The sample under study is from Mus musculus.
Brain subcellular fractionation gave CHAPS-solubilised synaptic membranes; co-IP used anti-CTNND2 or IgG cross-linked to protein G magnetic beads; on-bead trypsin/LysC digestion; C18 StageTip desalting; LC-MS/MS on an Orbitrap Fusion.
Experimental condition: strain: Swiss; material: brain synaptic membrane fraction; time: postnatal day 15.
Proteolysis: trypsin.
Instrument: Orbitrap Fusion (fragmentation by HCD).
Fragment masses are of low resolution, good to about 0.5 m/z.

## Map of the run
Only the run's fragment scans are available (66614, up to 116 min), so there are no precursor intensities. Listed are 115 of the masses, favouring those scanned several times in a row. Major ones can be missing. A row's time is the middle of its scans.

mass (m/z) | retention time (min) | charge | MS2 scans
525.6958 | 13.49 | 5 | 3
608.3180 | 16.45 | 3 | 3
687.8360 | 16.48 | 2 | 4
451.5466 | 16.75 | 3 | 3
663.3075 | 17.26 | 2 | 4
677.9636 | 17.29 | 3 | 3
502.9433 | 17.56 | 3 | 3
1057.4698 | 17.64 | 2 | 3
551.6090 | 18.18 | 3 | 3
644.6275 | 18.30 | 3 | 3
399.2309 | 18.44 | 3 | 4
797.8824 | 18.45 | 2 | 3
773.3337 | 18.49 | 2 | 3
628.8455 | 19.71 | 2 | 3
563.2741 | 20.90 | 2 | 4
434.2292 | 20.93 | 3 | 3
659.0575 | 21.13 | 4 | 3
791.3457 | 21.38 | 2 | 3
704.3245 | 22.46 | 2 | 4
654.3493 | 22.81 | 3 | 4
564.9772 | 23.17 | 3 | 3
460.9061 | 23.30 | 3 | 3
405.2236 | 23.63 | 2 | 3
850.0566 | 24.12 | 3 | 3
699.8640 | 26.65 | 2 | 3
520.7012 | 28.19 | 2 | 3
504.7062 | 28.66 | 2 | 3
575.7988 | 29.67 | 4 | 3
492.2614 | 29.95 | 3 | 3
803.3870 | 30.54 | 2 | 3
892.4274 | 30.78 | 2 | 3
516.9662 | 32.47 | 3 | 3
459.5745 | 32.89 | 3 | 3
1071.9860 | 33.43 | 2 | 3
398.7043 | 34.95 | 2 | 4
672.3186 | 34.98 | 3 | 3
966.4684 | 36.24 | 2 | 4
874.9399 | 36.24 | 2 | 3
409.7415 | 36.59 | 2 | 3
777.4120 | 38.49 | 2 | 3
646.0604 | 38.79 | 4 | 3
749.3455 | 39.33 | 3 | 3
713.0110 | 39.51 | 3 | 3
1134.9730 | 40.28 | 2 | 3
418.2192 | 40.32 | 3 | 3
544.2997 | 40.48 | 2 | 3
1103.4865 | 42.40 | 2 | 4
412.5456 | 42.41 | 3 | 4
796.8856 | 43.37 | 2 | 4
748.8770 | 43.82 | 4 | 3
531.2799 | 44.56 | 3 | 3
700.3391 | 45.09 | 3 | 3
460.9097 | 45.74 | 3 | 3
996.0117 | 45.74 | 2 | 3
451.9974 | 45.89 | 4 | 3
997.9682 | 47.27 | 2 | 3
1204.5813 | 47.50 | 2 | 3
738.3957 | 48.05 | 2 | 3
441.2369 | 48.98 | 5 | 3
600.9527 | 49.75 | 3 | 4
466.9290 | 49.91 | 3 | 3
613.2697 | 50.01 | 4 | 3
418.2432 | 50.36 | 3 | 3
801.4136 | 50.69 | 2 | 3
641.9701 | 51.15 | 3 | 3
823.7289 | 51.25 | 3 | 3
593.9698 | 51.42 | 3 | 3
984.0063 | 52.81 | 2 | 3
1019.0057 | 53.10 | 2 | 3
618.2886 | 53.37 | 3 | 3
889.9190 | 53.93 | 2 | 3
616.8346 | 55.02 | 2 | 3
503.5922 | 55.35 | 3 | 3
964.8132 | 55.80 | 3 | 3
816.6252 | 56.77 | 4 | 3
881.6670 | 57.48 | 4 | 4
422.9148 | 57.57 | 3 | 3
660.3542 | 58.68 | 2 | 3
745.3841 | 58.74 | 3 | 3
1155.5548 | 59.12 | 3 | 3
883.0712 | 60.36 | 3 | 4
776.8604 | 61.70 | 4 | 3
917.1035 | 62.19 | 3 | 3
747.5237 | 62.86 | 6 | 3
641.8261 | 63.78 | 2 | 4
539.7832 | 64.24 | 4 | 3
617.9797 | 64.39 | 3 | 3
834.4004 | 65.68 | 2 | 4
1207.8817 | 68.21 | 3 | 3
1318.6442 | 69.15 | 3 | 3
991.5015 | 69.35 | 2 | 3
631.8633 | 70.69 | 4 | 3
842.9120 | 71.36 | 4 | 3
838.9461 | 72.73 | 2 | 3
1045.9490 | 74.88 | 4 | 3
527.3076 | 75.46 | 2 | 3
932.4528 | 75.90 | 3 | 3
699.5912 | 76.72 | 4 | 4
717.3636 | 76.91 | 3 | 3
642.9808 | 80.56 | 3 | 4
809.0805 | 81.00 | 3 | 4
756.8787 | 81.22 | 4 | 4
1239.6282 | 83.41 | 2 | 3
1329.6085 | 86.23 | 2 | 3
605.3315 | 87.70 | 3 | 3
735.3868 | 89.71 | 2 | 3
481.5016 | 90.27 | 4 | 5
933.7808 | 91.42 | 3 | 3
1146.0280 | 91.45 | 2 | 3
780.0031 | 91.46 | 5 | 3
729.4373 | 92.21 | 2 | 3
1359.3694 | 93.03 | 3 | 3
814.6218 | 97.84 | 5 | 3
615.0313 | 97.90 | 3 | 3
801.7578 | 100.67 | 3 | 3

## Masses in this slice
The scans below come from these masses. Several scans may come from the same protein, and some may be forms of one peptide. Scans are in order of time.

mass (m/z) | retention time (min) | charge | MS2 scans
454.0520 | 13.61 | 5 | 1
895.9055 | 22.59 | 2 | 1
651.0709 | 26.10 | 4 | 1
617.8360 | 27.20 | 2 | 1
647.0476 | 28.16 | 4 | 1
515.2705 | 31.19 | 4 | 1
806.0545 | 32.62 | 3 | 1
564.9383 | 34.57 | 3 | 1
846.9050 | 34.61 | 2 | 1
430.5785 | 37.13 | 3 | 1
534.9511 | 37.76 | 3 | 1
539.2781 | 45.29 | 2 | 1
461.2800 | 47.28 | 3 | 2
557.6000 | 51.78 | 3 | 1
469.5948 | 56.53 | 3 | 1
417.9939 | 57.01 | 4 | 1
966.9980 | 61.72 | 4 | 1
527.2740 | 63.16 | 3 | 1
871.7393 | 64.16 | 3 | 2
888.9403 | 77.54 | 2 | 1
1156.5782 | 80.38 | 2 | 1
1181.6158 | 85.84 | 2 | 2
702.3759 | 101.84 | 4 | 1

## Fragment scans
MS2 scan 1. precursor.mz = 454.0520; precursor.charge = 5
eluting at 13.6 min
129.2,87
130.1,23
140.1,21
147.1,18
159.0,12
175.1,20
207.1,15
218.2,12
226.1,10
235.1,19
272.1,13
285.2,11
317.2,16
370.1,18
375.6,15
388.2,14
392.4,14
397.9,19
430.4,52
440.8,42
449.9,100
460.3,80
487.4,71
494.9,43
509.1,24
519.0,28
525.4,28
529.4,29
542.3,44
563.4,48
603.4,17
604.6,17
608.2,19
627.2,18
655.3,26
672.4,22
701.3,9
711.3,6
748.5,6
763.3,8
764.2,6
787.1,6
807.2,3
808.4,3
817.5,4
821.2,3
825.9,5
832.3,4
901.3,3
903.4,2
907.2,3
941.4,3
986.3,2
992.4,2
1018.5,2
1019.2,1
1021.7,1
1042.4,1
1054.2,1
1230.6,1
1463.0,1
Explained peaks: y1 (147.1), y6²⁺ (317.2), y11²⁺ (608.2), b6²⁺ (370.1), b11²⁺ (655.3), y1-H2O (129.2), b7-H2O (808.4), a6 (711.3)
Peptide: EDFTFVSLLTRPEVITALSK (prob. 0.90)

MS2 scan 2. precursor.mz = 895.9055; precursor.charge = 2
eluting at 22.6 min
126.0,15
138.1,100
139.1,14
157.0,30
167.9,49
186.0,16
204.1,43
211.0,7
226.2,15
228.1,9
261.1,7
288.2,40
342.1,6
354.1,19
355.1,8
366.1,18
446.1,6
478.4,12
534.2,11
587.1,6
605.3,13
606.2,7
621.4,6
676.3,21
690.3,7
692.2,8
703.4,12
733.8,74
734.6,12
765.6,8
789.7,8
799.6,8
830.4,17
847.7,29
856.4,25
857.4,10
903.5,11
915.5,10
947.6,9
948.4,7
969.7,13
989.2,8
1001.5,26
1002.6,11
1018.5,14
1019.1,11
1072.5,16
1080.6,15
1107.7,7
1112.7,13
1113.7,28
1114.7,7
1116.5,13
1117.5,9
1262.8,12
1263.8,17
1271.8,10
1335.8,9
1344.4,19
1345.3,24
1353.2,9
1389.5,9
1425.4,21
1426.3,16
Explained peaks: y2 (261.1), y5 (534.2), y6 (605.3), y7 (676.3), y10 (1001.5), y11 (1116.5), y14 (1389.5), b3 (288.2), y10 iso1 (1002.6), y11 iso1 (1117.5)
Peptide: VSTNGSEDPEVAASGENK (prob. 0.90)

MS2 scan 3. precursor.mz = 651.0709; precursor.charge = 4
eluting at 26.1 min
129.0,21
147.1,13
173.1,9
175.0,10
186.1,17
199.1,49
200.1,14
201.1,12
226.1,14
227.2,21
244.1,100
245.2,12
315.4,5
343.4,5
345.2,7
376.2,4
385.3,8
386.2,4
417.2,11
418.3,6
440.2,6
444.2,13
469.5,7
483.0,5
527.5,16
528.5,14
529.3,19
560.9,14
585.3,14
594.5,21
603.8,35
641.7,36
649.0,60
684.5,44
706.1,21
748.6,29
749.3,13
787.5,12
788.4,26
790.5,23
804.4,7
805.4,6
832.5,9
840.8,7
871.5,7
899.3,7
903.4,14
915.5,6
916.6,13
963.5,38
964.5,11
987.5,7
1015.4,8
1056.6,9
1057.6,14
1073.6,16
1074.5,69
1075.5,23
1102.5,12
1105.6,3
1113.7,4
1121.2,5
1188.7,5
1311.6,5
Explained peaks: y1 (147.1), y2 (244.1), y3 (343.4), y8 (903.4), y10 (1105.6), b2 (186.1), b3 (315.4), b10 (1057.6), b10²⁺ (529.3), b13²⁺ (649.0), b14²⁺ (684.5), b15²⁺ (749.3), b20²⁺ (1015.4), y1-H2O (129.0), y2-H2O (226.1), y2-NH3 (227.2), y9-NH3 (987.5), b16-H2O²⁺ (790.5), b22-H2O²⁺ (1121.2), y4 or b4 (444.2)
Peptide: GKEEAVDRTAPAAAETTNESETVPK (prob. 0.99)

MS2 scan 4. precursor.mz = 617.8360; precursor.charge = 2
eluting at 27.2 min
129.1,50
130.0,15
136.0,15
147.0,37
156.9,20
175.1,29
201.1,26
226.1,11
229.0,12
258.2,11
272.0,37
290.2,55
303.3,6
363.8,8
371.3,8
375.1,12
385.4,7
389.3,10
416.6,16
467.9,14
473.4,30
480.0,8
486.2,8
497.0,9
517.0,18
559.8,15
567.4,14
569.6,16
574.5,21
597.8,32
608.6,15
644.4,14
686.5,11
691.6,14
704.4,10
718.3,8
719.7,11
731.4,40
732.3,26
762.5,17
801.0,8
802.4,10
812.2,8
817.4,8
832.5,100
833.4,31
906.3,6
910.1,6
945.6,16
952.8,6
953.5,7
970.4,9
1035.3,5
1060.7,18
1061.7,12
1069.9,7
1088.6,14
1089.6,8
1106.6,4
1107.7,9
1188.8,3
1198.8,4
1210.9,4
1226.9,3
Explained peaks: y3 (389.3), y5 (644.4), y6 (731.4), y7 (832.5), y8 (945.6), y8²⁺ (473.4), y9 (1060.7), y10²⁺ (574.5), b2 (175.1), b3 (290.2), b10 (1088.6), y1-H2O (129.1), y2-H2O (258.2), y3-H2O (371.3), b3-H2O (272.0), b5-H2O (486.2), a2 or y1 (147.0), y7 iso1 (833.4), y9 iso1 (1061.7), b10 iso1 (1089.6)
Peptide: SSDLTSVRLEK (prob. 0.99)

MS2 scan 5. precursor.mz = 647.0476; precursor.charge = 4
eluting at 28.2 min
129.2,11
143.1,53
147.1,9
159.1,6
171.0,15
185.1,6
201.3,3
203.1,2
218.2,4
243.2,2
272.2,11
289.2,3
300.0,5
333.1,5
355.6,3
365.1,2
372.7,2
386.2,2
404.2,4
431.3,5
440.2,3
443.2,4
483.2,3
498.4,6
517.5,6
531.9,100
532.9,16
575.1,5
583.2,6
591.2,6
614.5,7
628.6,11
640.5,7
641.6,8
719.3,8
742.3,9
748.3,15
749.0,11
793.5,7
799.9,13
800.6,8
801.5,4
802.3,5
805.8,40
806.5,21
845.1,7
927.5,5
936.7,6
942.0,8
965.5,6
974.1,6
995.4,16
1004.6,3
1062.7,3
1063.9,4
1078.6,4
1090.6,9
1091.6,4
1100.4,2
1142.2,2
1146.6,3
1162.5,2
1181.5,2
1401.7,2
Explained peaks: y1 (147.1), y2 (218.2), y3 (289.2), y5 (431.3), y8 (802.3), y11 (1090.6), y12²⁺ (614.5), y14 (1401.7), y17²⁺ (845.1), y19²⁺ (942.0), y19³⁺ (628.6), y25³⁺ (805.8), b2 (171.0), b16²⁺ (748.3), y1-H2O (129.2), y3-NH3 (272.2), y25-H2O³⁺ (799.9), b9-H2O (742.3), a2 (143.1), b22³⁺ or y22³⁺ (719.3), y11 iso1 (1091.6)
Peptide: GLGDSGSEGHSSLSSHSNSEELAAAAK (prob. 0.99)

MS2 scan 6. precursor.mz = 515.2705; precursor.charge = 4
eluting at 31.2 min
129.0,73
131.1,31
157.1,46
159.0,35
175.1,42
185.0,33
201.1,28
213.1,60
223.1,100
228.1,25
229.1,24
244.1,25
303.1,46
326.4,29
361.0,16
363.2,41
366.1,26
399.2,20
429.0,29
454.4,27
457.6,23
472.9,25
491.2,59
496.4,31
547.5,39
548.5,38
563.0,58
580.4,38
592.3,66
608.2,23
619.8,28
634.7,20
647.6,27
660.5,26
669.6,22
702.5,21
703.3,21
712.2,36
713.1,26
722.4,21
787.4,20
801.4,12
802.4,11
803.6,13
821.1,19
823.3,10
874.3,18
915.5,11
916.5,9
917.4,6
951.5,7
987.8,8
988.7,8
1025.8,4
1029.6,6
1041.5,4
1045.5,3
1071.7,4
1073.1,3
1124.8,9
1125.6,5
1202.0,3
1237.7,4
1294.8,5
Explained peaks: y1 (175.1), y3 (363.2), y4 (491.2), y5 (592.3), b3 (366.1), b8²⁺ (457.6), b10²⁺ (563.0), b11 (1237.7), b11²⁺ (619.8), y1-H2O (157.1), y2-H2O (244.1), y6-NH3 (703.3), y9-H2O (1029.6), a2 (223.1)
Peptide: SYDVKHPSPLLTQTQTSR (prob. 0.99)

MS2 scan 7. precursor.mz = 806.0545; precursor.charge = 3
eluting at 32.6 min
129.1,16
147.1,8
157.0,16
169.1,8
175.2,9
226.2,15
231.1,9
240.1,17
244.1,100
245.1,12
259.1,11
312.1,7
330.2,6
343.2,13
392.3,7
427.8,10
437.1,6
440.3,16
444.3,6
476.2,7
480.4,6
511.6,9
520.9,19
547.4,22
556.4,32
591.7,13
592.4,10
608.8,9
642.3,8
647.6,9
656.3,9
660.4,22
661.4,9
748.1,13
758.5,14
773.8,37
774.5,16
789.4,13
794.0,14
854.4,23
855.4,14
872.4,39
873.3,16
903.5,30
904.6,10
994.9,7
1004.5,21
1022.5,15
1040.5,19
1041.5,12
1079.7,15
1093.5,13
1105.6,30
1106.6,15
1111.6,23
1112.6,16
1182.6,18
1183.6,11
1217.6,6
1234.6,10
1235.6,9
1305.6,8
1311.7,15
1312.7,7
Compared with scan 3, the neutral mass is about 185.11 Da lighter. Shared peaks include scan 3's y1, y2, y3, y8 and y10. Shifted by that mass, divided by the ion's charge: scan 3's b10 to 872.4 (b8 here), b10²⁺ to 437.1 (b8²⁺ here), b13²⁺ to 556.4 (b11²⁺ here), b14²⁺ to 591.7 (b12²⁺ here), b15²⁺ to 656.3 (b13²⁺ here).
Explained peaks: y1 (147.1), y2 (244.1), y3 (343.2), y4 (444.3), y6 (660.4), y7 (789.4), y8 (903.5), y9 (1004.5), y10 (1105.6), y11 (1234.6), y12 (1305.6), y19²⁺ (994.9), y21²⁺ (1079.7), b2 (259.1), b3 (330.2), b8 (872.4), b8²⁺ (437.1), b10 (1040.5), b10²⁺ (520.9), b11 (1111.6), b11²⁺ (556.4), b12 (1182.6), b12²⁺ (591.7), b13 (1311.7), b13²⁺ (656.3), y1-H2O (129.1), y2-H2O (226.2), y6-H2O (642.3), y11-NH3 (1217.6), y11-H2O²⁺ (608.8), b3-H2O (312.1), b8-H2O (854.4), b10-H2O (1022.5), b11-H2O²⁺ (547.4), a2 (231.1), y6 iso1 (661.4), b8 iso1 (873.3), y8 iso1 (904.6), b10 iso1 (1041.5), y10 iso1 (1106.6), b11 iso1 (1112.6), b12 iso1 (1183.6), y11 iso1 (1235.6), b13 iso1 (1312.7)
Peptide: EEAVDRTAPAAAETTNESETVPK (prob. 0.99)

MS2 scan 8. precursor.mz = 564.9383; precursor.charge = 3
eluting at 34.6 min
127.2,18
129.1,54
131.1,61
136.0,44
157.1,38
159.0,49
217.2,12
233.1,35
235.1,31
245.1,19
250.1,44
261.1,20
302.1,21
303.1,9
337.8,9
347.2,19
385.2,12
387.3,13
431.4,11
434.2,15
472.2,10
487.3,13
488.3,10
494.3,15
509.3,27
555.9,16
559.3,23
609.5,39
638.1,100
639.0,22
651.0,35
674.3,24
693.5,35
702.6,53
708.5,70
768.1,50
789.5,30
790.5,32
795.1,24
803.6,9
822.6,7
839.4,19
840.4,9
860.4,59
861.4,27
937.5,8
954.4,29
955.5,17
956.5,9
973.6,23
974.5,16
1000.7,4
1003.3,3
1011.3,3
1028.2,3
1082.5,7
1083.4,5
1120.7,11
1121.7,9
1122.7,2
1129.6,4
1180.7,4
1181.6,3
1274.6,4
Explained peaks: y5 (559.3), y6 (674.3), y6²⁺ (337.8), y7 (789.5), y8 (860.4), y9 (973.6), y9²⁺ (487.3), y10 (1120.7), y11²⁺ (609.5), y12 (1274.6), y12²⁺ (638.1), y13²⁺ (702.6), y14²⁺ (768.1), y15²⁺ (803.6), b2 (159.0), y1-H2O (129.1), y4-H2O (385.2), a2 (131.1), y8 iso1 (861.4), y9 iso1 (974.5), y10 iso1 (1121.7)
Peptide: SAMEGPFIADDRGAQK (prob. 0.99)

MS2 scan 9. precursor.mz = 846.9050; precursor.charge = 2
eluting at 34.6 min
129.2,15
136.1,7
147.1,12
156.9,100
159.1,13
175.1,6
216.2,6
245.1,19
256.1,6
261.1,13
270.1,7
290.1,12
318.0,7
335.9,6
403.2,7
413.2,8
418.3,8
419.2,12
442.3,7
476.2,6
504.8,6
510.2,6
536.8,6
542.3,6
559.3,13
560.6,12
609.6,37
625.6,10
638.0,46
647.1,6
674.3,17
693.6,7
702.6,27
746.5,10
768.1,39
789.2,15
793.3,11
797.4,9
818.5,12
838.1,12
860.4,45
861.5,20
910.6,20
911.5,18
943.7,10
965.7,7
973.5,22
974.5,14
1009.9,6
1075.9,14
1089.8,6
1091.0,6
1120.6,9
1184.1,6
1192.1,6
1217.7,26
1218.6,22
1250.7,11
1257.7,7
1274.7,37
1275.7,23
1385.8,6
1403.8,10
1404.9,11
Same neutral mass as scan 8, at another charge and at about the same time. The peaks in common include scan 8's y8, y9, y10, y11²⁺, y12, y12²⁺, y13²⁺ and y14²⁺.
Explained peaks: y1 (147.1), y4 (403.2), y5 (559.3), y6 (674.3), y8 (860.4), y9 (973.5), y10 (1120.6), y11 (1217.7), y11²⁺ (609.6), y12 (1274.7), y12²⁺ (638.0), y13 (1403.8), y13²⁺ (702.6), y14²⁺ (768.1), b2 (159.1), b3 (290.1), b4 (419.2), b5 (476.2), y1-H2O (129.2), y5-NH3 (542.3), y12-NH3 (1257.7), y13-H2O (1385.8), prec-H2O²⁺ (838.1), y8 iso1 (861.5), y9 iso1 (974.5), y11 iso1 (1218.6), y12 iso1 (1275.7), y13 iso1 (1404.9)
Peptide: SAMEGPFIADDRGAQK (prob. 0.99)

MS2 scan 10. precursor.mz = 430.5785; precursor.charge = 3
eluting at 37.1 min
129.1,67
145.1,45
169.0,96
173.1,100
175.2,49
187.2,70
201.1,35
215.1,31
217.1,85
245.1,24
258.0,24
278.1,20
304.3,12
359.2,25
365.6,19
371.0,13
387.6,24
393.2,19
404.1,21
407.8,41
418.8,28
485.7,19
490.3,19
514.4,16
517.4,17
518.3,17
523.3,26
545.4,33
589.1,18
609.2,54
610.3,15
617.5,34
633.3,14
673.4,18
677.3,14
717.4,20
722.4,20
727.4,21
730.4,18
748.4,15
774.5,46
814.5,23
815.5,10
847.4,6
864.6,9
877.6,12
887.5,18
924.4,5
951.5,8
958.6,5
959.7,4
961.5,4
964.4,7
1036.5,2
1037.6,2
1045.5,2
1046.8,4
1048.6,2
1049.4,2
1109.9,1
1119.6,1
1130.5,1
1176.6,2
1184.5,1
Explained peaks: y1 (175.2), y4 (545.4), y5 (673.4), y6 (774.5), y7 (887.5), y8 (958.6), y9 (1045.5), y9²⁺ (523.3), y10 (1176.6), y10²⁺ (589.1), y10³⁺ (393.2), b2 (245.1), b6 (617.5), y9-H2O²⁺ (514.4), b7-H2O (727.4), a2 (217.1), y2 or a3 (304.3)
Peptide: LMSALTQLKER (prob. 0.99)

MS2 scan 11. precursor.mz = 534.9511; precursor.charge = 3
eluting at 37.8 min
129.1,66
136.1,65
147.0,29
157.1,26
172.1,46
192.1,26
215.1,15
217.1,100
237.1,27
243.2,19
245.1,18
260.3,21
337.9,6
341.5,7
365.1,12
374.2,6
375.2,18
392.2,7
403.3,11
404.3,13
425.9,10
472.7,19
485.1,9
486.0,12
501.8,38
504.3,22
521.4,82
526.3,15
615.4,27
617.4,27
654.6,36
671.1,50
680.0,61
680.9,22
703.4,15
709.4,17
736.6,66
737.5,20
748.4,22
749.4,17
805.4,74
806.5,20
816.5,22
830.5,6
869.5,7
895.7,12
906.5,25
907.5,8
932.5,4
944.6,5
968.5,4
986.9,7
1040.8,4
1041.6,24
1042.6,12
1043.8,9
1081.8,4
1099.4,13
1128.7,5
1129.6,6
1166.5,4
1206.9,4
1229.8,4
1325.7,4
Explained peaks: y1 (147.0), y2 (260.3), y7 (816.5), y8 (944.6), y8²⁺ (472.7), y9 (1041.6), y9²⁺ (521.4), y10 (1128.7), y11 (1229.8), y11²⁺ (615.4), y12²⁺ (680.0), y13²⁺ (736.6), b2 (245.1), b3 (374.2), y1-H2O (129.1), y2-NH3 (243.2), y12-H2O²⁺ (671.1), b12-H2O (1325.7), a2 (217.1), y9 iso1 (1042.6)
Peptide: MLETSPKEGQELLK (prob. 0.99)

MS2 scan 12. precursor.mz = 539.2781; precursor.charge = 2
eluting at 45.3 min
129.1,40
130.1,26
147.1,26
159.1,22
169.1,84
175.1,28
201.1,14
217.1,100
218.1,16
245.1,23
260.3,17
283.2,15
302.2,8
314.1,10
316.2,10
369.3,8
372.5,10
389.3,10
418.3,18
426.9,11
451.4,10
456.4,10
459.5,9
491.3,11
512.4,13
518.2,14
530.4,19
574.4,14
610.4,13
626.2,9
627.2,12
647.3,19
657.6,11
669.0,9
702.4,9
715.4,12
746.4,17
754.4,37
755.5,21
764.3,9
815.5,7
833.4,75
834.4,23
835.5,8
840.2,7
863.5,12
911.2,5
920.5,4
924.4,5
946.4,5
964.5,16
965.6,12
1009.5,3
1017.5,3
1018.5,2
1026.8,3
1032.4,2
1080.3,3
Explained peaks: y1 (147.1), y2 (260.3), y3 (389.3), y4 (518.2), y5 (647.3), y6 (746.4), y7 (833.4), y8 (964.5), b2 (245.1), y1-H2O (129.1), y7-H2O (815.5), y8-H2O (946.4), b3-H2O (314.1), a2 (217.1), prec-H2O²⁺ (530.4), y7 iso1 (834.4), y8 iso1 (965.6)
Peptide: LMSVEEELK (prob. 0.99)

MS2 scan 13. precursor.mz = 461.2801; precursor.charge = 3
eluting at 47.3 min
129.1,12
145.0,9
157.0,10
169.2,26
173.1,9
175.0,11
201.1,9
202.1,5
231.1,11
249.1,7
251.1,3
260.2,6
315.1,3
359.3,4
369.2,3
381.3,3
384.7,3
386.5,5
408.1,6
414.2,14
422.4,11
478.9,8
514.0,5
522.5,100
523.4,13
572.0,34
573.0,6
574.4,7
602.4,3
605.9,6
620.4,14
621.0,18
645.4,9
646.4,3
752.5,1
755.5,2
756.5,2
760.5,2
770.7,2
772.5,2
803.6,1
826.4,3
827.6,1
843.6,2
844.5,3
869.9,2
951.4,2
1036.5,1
Explained peaks: y1 (175.0), y5 (602.4), y7 (772.5), y8 (843.6), y8²⁺ (422.4), y9²⁺ (478.9), y10²⁺ (522.5), y11²⁺ (572.0), y12²⁺ (620.4), y12³⁺ (414.2), y1-H2O (157.0), y7-NH3 (755.5), y8-NH3 (826.4), y8-NH3 iso1 (827.6)
Peptide: AAPVSLAGLATVRR (prob. 0.99)

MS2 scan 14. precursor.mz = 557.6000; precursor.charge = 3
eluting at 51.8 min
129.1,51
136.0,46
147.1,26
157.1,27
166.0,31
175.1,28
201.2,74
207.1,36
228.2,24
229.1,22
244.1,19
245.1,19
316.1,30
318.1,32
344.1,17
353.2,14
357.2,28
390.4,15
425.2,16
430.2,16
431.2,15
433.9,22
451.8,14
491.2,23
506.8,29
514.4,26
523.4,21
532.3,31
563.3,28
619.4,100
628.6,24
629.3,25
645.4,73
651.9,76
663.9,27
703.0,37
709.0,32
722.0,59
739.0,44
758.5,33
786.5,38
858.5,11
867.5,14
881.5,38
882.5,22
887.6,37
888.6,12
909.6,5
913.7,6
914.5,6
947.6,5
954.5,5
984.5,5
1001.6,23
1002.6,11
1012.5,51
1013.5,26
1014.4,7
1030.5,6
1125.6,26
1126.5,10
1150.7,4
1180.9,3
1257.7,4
Explained peaks: y1 (175.1), y3 (390.4), y4 (491.2), y5 (619.4), y7 (881.5), y8 (1012.5), y8²⁺ (506.8), y9 (1125.6), y9²⁺ (563.3), y12²⁺ (722.0), y13²⁺ (786.5), b3 (344.1), y1-H2O (157.1), a2 (201.2), a3 (316.1), y7 iso1 (882.5), y8 iso1 (1013.5), y9 iso1 (1126.5)
Peptide: VEDAMLMFDKTTNR (prob. 0.99)

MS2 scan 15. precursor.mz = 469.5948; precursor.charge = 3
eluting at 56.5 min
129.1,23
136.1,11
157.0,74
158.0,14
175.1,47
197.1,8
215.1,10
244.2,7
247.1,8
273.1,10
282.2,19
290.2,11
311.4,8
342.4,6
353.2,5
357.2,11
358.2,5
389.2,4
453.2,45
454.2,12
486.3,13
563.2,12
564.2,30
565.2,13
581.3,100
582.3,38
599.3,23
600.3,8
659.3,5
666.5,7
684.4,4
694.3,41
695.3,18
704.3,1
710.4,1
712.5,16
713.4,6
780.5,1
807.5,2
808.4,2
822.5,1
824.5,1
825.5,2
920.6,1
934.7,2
Explained peaks: y1 (175.1), y4²⁺ (244.2), y6²⁺ (357.2), b6 (563.2), b7 (694.3), b8 (807.5), b11²⁺ (581.3), y1-H2O (157.0), y12-H2O²⁺ (659.3), b6-H2O²⁺ (273.1), b6²⁺ or y7³⁺ (282.2), b7 iso1 (695.3)
Peptide: ATSTSDMLLKLAR (prob. 0.45)

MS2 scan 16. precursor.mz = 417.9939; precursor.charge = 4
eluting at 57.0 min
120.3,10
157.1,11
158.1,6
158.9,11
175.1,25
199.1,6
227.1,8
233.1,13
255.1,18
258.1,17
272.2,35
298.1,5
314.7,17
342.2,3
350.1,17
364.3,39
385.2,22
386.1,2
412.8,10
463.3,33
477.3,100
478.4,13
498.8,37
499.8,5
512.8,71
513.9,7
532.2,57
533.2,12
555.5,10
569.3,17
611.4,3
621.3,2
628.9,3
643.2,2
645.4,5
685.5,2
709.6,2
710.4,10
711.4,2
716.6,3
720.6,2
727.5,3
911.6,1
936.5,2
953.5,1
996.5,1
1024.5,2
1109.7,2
Explained peaks: y1 (175.1), y2 (272.2), y3 (385.2), y4 (532.2), y5 (645.4), y6 (716.6), b4²⁺ (258.1), b5²⁺ (314.7), b6 (727.5), b6²⁺ (364.3), b7²⁺ (412.8), b8 (953.5), b8²⁺ (477.3), b9 (1024.5), b9²⁺ (512.8), b11²⁺ (643.2), y1-H2O (157.1), y2-NH3 (255.1), b2-NH3 (227.1), b5-NH3 (611.4), b6-NH3 (710.4), imm(F) (120.3), y3 iso1 (386.1), y4 iso1 (533.2), b6-NH3 iso1 (711.4)
Peptide: SRRDIVPEALFLPR (prob. 0.99)

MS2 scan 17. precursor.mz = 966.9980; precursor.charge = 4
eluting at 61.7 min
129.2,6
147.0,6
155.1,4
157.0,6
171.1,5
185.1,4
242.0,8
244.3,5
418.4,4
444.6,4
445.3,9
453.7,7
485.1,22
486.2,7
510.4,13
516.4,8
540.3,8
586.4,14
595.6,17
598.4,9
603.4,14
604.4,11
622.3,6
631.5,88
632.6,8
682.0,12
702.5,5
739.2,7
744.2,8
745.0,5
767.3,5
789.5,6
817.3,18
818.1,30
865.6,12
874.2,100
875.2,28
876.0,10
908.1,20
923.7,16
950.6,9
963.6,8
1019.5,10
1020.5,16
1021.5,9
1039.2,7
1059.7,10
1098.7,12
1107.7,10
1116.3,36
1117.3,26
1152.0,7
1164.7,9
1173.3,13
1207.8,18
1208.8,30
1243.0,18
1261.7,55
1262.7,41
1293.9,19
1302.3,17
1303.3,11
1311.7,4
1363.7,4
Explained peaks: y1 (147.0), y4 (445.3), y5 (516.4), y6 (603.4), y7 (702.5), y8 (789.5), y10 (963.6), y11 (1020.5), y12 (1107.7), y13 (1164.7), y14 (1261.7), y14²⁺ (631.5), y23²⁺ (1059.7), y26²⁺ (1208.8), b7²⁺ (418.4), b8²⁺ (453.7), b9 (1019.5), b9²⁺ (510.4), b11 (1207.8), b17²⁺ (874.2), b26²⁺ (1302.3), y1-H2O (129.2), y6-NH3 (586.4), y24²⁺ or b22²⁺ (1116.3), y11 iso1 (1021.5), y14 iso1 (1262.7)
Peptide: ILRDVHTALSTPGSGQLPGTNDLASTPGSGSSSVSAGLQK as its M+1 isotope (prob. 0.80); ILRDVHTALSTPGSGQ[Deamidated]LPGTNDLASTPGSGSSSVSAGLQK (prob. 0.05)

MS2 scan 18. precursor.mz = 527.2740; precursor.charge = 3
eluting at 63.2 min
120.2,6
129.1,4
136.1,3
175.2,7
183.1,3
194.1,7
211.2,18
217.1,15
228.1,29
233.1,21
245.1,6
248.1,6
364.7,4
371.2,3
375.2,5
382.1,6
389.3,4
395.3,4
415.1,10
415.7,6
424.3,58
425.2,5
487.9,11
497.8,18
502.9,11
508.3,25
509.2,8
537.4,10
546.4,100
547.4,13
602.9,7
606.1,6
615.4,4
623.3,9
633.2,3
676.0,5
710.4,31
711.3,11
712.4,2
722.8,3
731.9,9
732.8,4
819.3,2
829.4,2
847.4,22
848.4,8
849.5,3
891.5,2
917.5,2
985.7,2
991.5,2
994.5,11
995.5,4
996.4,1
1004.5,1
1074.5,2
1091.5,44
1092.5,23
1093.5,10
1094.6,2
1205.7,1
Explained peaks: y1 (175.2), y3 (395.3), y4 (508.3), y5 (623.3), y6 (710.4), y7 (847.4), y7²⁺ (424.3), y8 (994.5), y8²⁺ (497.8), y9 (1091.5), y9²⁺ (546.4), y10²⁺ (602.9), b2 (228.1), b3 (375.2), y7-H2O²⁺ (415.1), y9-NH3 (1074.5), y9-H2O²⁺ (537.4), b2-NH3 (211.2), imm(F) (120.2), imm(Y) (136.1), y4 iso1 (509.2), y6 iso1 (711.3), y7 iso1 (848.4), y8 iso1 (995.5), y9 iso1 (1092.5)
Peptide: VQFIPFHSDLGYR as its M+1 isotope (prob. 0.90)

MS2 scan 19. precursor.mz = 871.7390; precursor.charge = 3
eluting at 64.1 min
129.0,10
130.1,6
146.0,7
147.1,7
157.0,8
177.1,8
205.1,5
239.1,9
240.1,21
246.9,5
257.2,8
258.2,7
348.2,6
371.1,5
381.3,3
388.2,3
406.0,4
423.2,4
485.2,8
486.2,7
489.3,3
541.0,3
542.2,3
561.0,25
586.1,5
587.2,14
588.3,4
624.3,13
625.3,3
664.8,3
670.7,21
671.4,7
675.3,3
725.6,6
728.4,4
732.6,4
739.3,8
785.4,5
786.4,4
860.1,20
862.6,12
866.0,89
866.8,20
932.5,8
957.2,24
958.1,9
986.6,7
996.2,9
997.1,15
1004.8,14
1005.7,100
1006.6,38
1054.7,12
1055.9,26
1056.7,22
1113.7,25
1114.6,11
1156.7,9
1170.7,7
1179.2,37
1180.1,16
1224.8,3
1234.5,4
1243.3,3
Explained peaks: y1 (147.1), y3 (423.2), y5 (624.3), y6 (739.3), y13²⁺ (785.4), y16²⁺ (957.2), y17²⁺ (1005.7), y18²⁺ (1055.9), y20²⁺ (1179.2), y21²⁺ (1243.3), b2 (257.2), b3 (388.2), b2-H2O (239.1), b2-NH3 (240.1), b3-NH3 (371.1), b4-H2O (485.2), b5-NH3 (587.2), b17-H2O²⁺ (986.6), y1-H2O or b2²⁺ (129.0), y17³⁺ or y11-NH3²⁺ (670.7), y19²⁺ or y9 (1113.7), prec-H2O³⁺ (866.0), b5-NH3 iso1 (588.3), y5 iso1 (625.3)
Peptide: QQMDTPPVFRGNEQFVDNSFEK (prob. 0.99)

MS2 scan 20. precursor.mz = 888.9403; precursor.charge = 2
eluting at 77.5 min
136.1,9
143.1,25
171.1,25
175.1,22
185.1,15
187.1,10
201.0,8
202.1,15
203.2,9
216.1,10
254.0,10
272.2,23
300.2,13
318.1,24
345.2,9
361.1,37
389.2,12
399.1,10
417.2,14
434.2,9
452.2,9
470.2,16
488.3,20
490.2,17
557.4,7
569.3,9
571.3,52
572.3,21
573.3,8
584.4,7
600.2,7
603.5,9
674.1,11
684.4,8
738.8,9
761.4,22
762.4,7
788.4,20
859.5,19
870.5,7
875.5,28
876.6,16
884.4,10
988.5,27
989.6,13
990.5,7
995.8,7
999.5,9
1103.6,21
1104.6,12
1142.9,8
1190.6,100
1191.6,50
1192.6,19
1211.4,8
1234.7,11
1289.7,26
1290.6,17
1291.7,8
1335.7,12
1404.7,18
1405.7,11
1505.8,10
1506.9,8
Explained peaks: y1 (175.1), y2 (361.1), y3 (490.2), y4 (603.5), y6 (761.4), y7 (875.5), y8 (988.5), y10 (1190.6), y11 (1289.7), y12 (1404.7), y13 (1505.8), b2 (171.1), b3 (272.2), b5 (488.3), b5-H2O (470.2), b6-H2O (569.3), b9-H2O (884.4), b10-NH3 (999.5), a2 (143.1), a4 (345.2), y9 or b11 (1103.6), y6 iso1 (762.4), y7 iso1 (876.6), y8 iso1 (989.6), y10 iso1 (1191.6), y11 iso1 (1290.6), y12 iso1 (1405.7), y13 iso1 (1506.9)
Peptide: AVTTDVSDLNSALEWR (prob. 0.99)

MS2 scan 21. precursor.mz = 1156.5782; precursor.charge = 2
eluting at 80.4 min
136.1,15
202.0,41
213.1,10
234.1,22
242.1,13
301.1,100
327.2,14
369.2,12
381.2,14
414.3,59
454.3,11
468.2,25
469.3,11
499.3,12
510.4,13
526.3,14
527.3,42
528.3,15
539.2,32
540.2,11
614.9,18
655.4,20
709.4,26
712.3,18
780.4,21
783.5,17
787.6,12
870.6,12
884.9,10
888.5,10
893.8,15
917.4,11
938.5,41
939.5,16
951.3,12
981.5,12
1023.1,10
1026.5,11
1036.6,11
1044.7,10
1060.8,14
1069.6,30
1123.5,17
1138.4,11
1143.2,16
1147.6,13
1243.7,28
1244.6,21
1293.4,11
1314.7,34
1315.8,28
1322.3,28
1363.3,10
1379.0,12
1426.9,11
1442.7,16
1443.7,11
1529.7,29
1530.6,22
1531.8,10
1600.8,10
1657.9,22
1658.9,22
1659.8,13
Explained peaks: y2 (234.1), y3 (381.2), y4 (468.2), y5 (539.2), y7 (709.4), y8 (780.4), y10 (938.5), y14 (1314.7), y15 (1442.7), y16 (1529.7), y17 (1600.8), y18 (1657.9), b2 (202.0), b3 (301.1), b4 (414.3), b5 (527.3), b6 (655.4), b8 (783.5), b9 (870.6), b5-NH3 (510.4), b10-NH3 (981.5), a5 (499.3), y11 or b11 (1069.6), b13 or y13 (1243.7), prec-H2O²⁺ (1147.6), b5 iso1 (528.3), y5 iso1 (540.2), y10 iso1 (939.5), y14 iso1 (1315.8), y15 iso1 (1443.7), y16 iso1 (1530.6), y18 iso1 (1658.9)
Peptide: SNVLLQGASQASSMGTAGLASFSK (prob. 0.99)

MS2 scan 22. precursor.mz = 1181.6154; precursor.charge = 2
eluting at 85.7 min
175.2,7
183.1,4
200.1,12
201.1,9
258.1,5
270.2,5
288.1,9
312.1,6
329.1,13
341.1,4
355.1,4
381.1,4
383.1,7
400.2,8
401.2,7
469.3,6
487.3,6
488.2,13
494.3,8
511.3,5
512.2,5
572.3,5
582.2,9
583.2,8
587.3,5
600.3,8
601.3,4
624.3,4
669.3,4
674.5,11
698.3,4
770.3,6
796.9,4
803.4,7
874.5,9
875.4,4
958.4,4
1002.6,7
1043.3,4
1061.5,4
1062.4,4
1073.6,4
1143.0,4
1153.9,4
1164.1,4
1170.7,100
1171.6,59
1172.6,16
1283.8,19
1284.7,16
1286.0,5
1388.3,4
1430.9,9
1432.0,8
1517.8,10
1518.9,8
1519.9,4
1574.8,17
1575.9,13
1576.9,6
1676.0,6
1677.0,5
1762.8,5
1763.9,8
Explained peaks: y1 (175.2), y2 (288.1), y4 (488.2), y5 (587.3), y6 (674.5), y7 (803.4), y8 (874.5), y9 (1002.6), y10 (1073.6), y11 (1170.7), y12 (1283.8), y13 (1430.9), y14 (1517.8), y15 (1574.8), y16 (1676.0), b2 (200.1), b3 (329.1), b4 (400.2), b5 (487.3), b6 (600.3), y2-H2O (270.2), b2-NH3 (183.1), b3-NH3 (312.1), b4-NH3 (383.1), b5-H2O (469.3), b6-H2O (582.2), b7-H2O (669.3), b8-H2O (770.3), b11-H2O (1061.5), b11-NH3 (1062.4), a6 (572.3), b6 iso1 (601.3), y8 iso1 (875.4), y11 iso1 (1171.6), y12 iso1 (1284.7), y13 iso1 (1432.0), y14 iso1 (1518.9), y15 iso1 (1575.9), y16 iso1 (1677.0)
Peptide: AQEASLSTGSFLPAQAESVSLIR (prob. 0.99)

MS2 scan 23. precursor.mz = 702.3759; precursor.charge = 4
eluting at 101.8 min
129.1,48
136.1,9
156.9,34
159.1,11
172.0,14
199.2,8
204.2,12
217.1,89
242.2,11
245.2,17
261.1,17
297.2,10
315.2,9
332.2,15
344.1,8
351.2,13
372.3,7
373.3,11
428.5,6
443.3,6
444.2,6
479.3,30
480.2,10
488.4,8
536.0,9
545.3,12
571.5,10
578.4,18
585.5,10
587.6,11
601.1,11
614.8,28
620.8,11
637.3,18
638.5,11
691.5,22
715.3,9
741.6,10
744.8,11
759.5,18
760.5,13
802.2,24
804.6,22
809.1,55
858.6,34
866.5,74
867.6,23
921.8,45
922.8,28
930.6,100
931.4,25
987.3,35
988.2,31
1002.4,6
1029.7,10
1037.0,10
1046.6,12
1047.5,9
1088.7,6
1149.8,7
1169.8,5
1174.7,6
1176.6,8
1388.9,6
Explained peaks: y2 (204.2), y3 (351.2), y4 (479.3), y9 (1174.7), y9²⁺ (587.6), y10²⁺ (637.3), y12²⁺ (759.5), y13²⁺ (809.1), y14²⁺ (858.6), b2 (242.2), b7 (715.3), b8 (802.2), b10 (987.3), imm(Y) (136.1), y4 iso1 (480.2)
Peptide: KIFVGGLSANTVVEDVKQYFEQFGK as its M+3 isotope (prob. 0.99)

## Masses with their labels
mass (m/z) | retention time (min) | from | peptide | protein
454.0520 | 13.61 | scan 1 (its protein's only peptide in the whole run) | EDFTFVSLLTRPEVITALSK | Dnah1 (rests on one peptide)
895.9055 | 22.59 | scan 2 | VSTNGSEDPEVAASGENK | Itch
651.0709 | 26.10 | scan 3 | GKEEAVDRTAPAAAETTNESETVPK | Ccp110
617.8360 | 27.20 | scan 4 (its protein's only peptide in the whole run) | SSDLTSVRLEK | Acbd5 (rests on one peptide)
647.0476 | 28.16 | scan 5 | GLGDSGSEGHSSLSSHSNSEELAAAAK | Dab2ip
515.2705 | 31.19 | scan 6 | SYDVKHPSPLLTQTQTSR | Ccp110
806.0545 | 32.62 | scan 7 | EEAVDRTAPAAAETTNESETVPK | Ccp110
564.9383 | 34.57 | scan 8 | SAMEGPFIADDRGAQK | Ccp110
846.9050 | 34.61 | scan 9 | SAMEGPFIADDRGAQK | Ccp110
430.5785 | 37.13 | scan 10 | LMSALTQLKER | Dab2ip
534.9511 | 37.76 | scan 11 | MLETSPKEGQELLK | Ccp110
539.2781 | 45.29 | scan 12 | LMSVEEELK | Dab2ip
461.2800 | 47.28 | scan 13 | AAPVSLAGLATVRR | Dab2ip
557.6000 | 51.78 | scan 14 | VEDAMLMFDKTTNR | Msi2
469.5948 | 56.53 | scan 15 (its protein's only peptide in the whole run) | ATSTSDMLLKLAR (only a guess) | Rbm22, if the peptide is right (rests on one peptide)
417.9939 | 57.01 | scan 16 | SRRDIVPEALFLPR | Cdh6
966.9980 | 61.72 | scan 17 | ILRDVHTALSTPGSGQLPGTNDLASTPGSGSSSVSAGLQK as its M+1 isotope (modification uncertain) | Dab2ip
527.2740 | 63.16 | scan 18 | VQFIPFHSDLGYR as its M+1 isotope | Abhd12
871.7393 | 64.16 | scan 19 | QQMDTPPVFRGNEQFVDNSFEK | Ccp110
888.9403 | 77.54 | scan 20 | AVTTDVSDLNSALEWR | Ccp110
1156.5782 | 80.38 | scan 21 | SNVLLQGASQASSMGTAGLASFSK | Ccp110
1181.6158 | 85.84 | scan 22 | AQEASLSTGSFLPAQAESVSLIR | Ccp110
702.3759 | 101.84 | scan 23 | KIFVGGLSANTVVEDVKQYFEQFGK as its M+3 isotope | Msi2

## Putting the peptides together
- Scans 3, 6, 7, 8, 9, 11, 19, 20, 21 and 22: 9 peptides of Centriolar coiled-coil protein of 110 kDa (Ccp110, Q7TSH4). These scans cover residues 15-37, 298-321, 401-425, 476-491, 543-582, 632-645 and 695-710 of its 1004 residues.
- Scans 5, 10, 12, 13 and 17: 5 peptides of Disabled homolog 2-interacting protein (Dab2ip, Q3UHC7). These scans cover residues 645-684, 789-802, 845-871, 1106-1114 and 1148-1158 of its 1189 residues.
- Scans 14 and 23: 2 peptides of RNA-binding protein Musashi homolog 2 (Msi2, Q920Q6). These scans cover residues 111-149 of its 346 residues.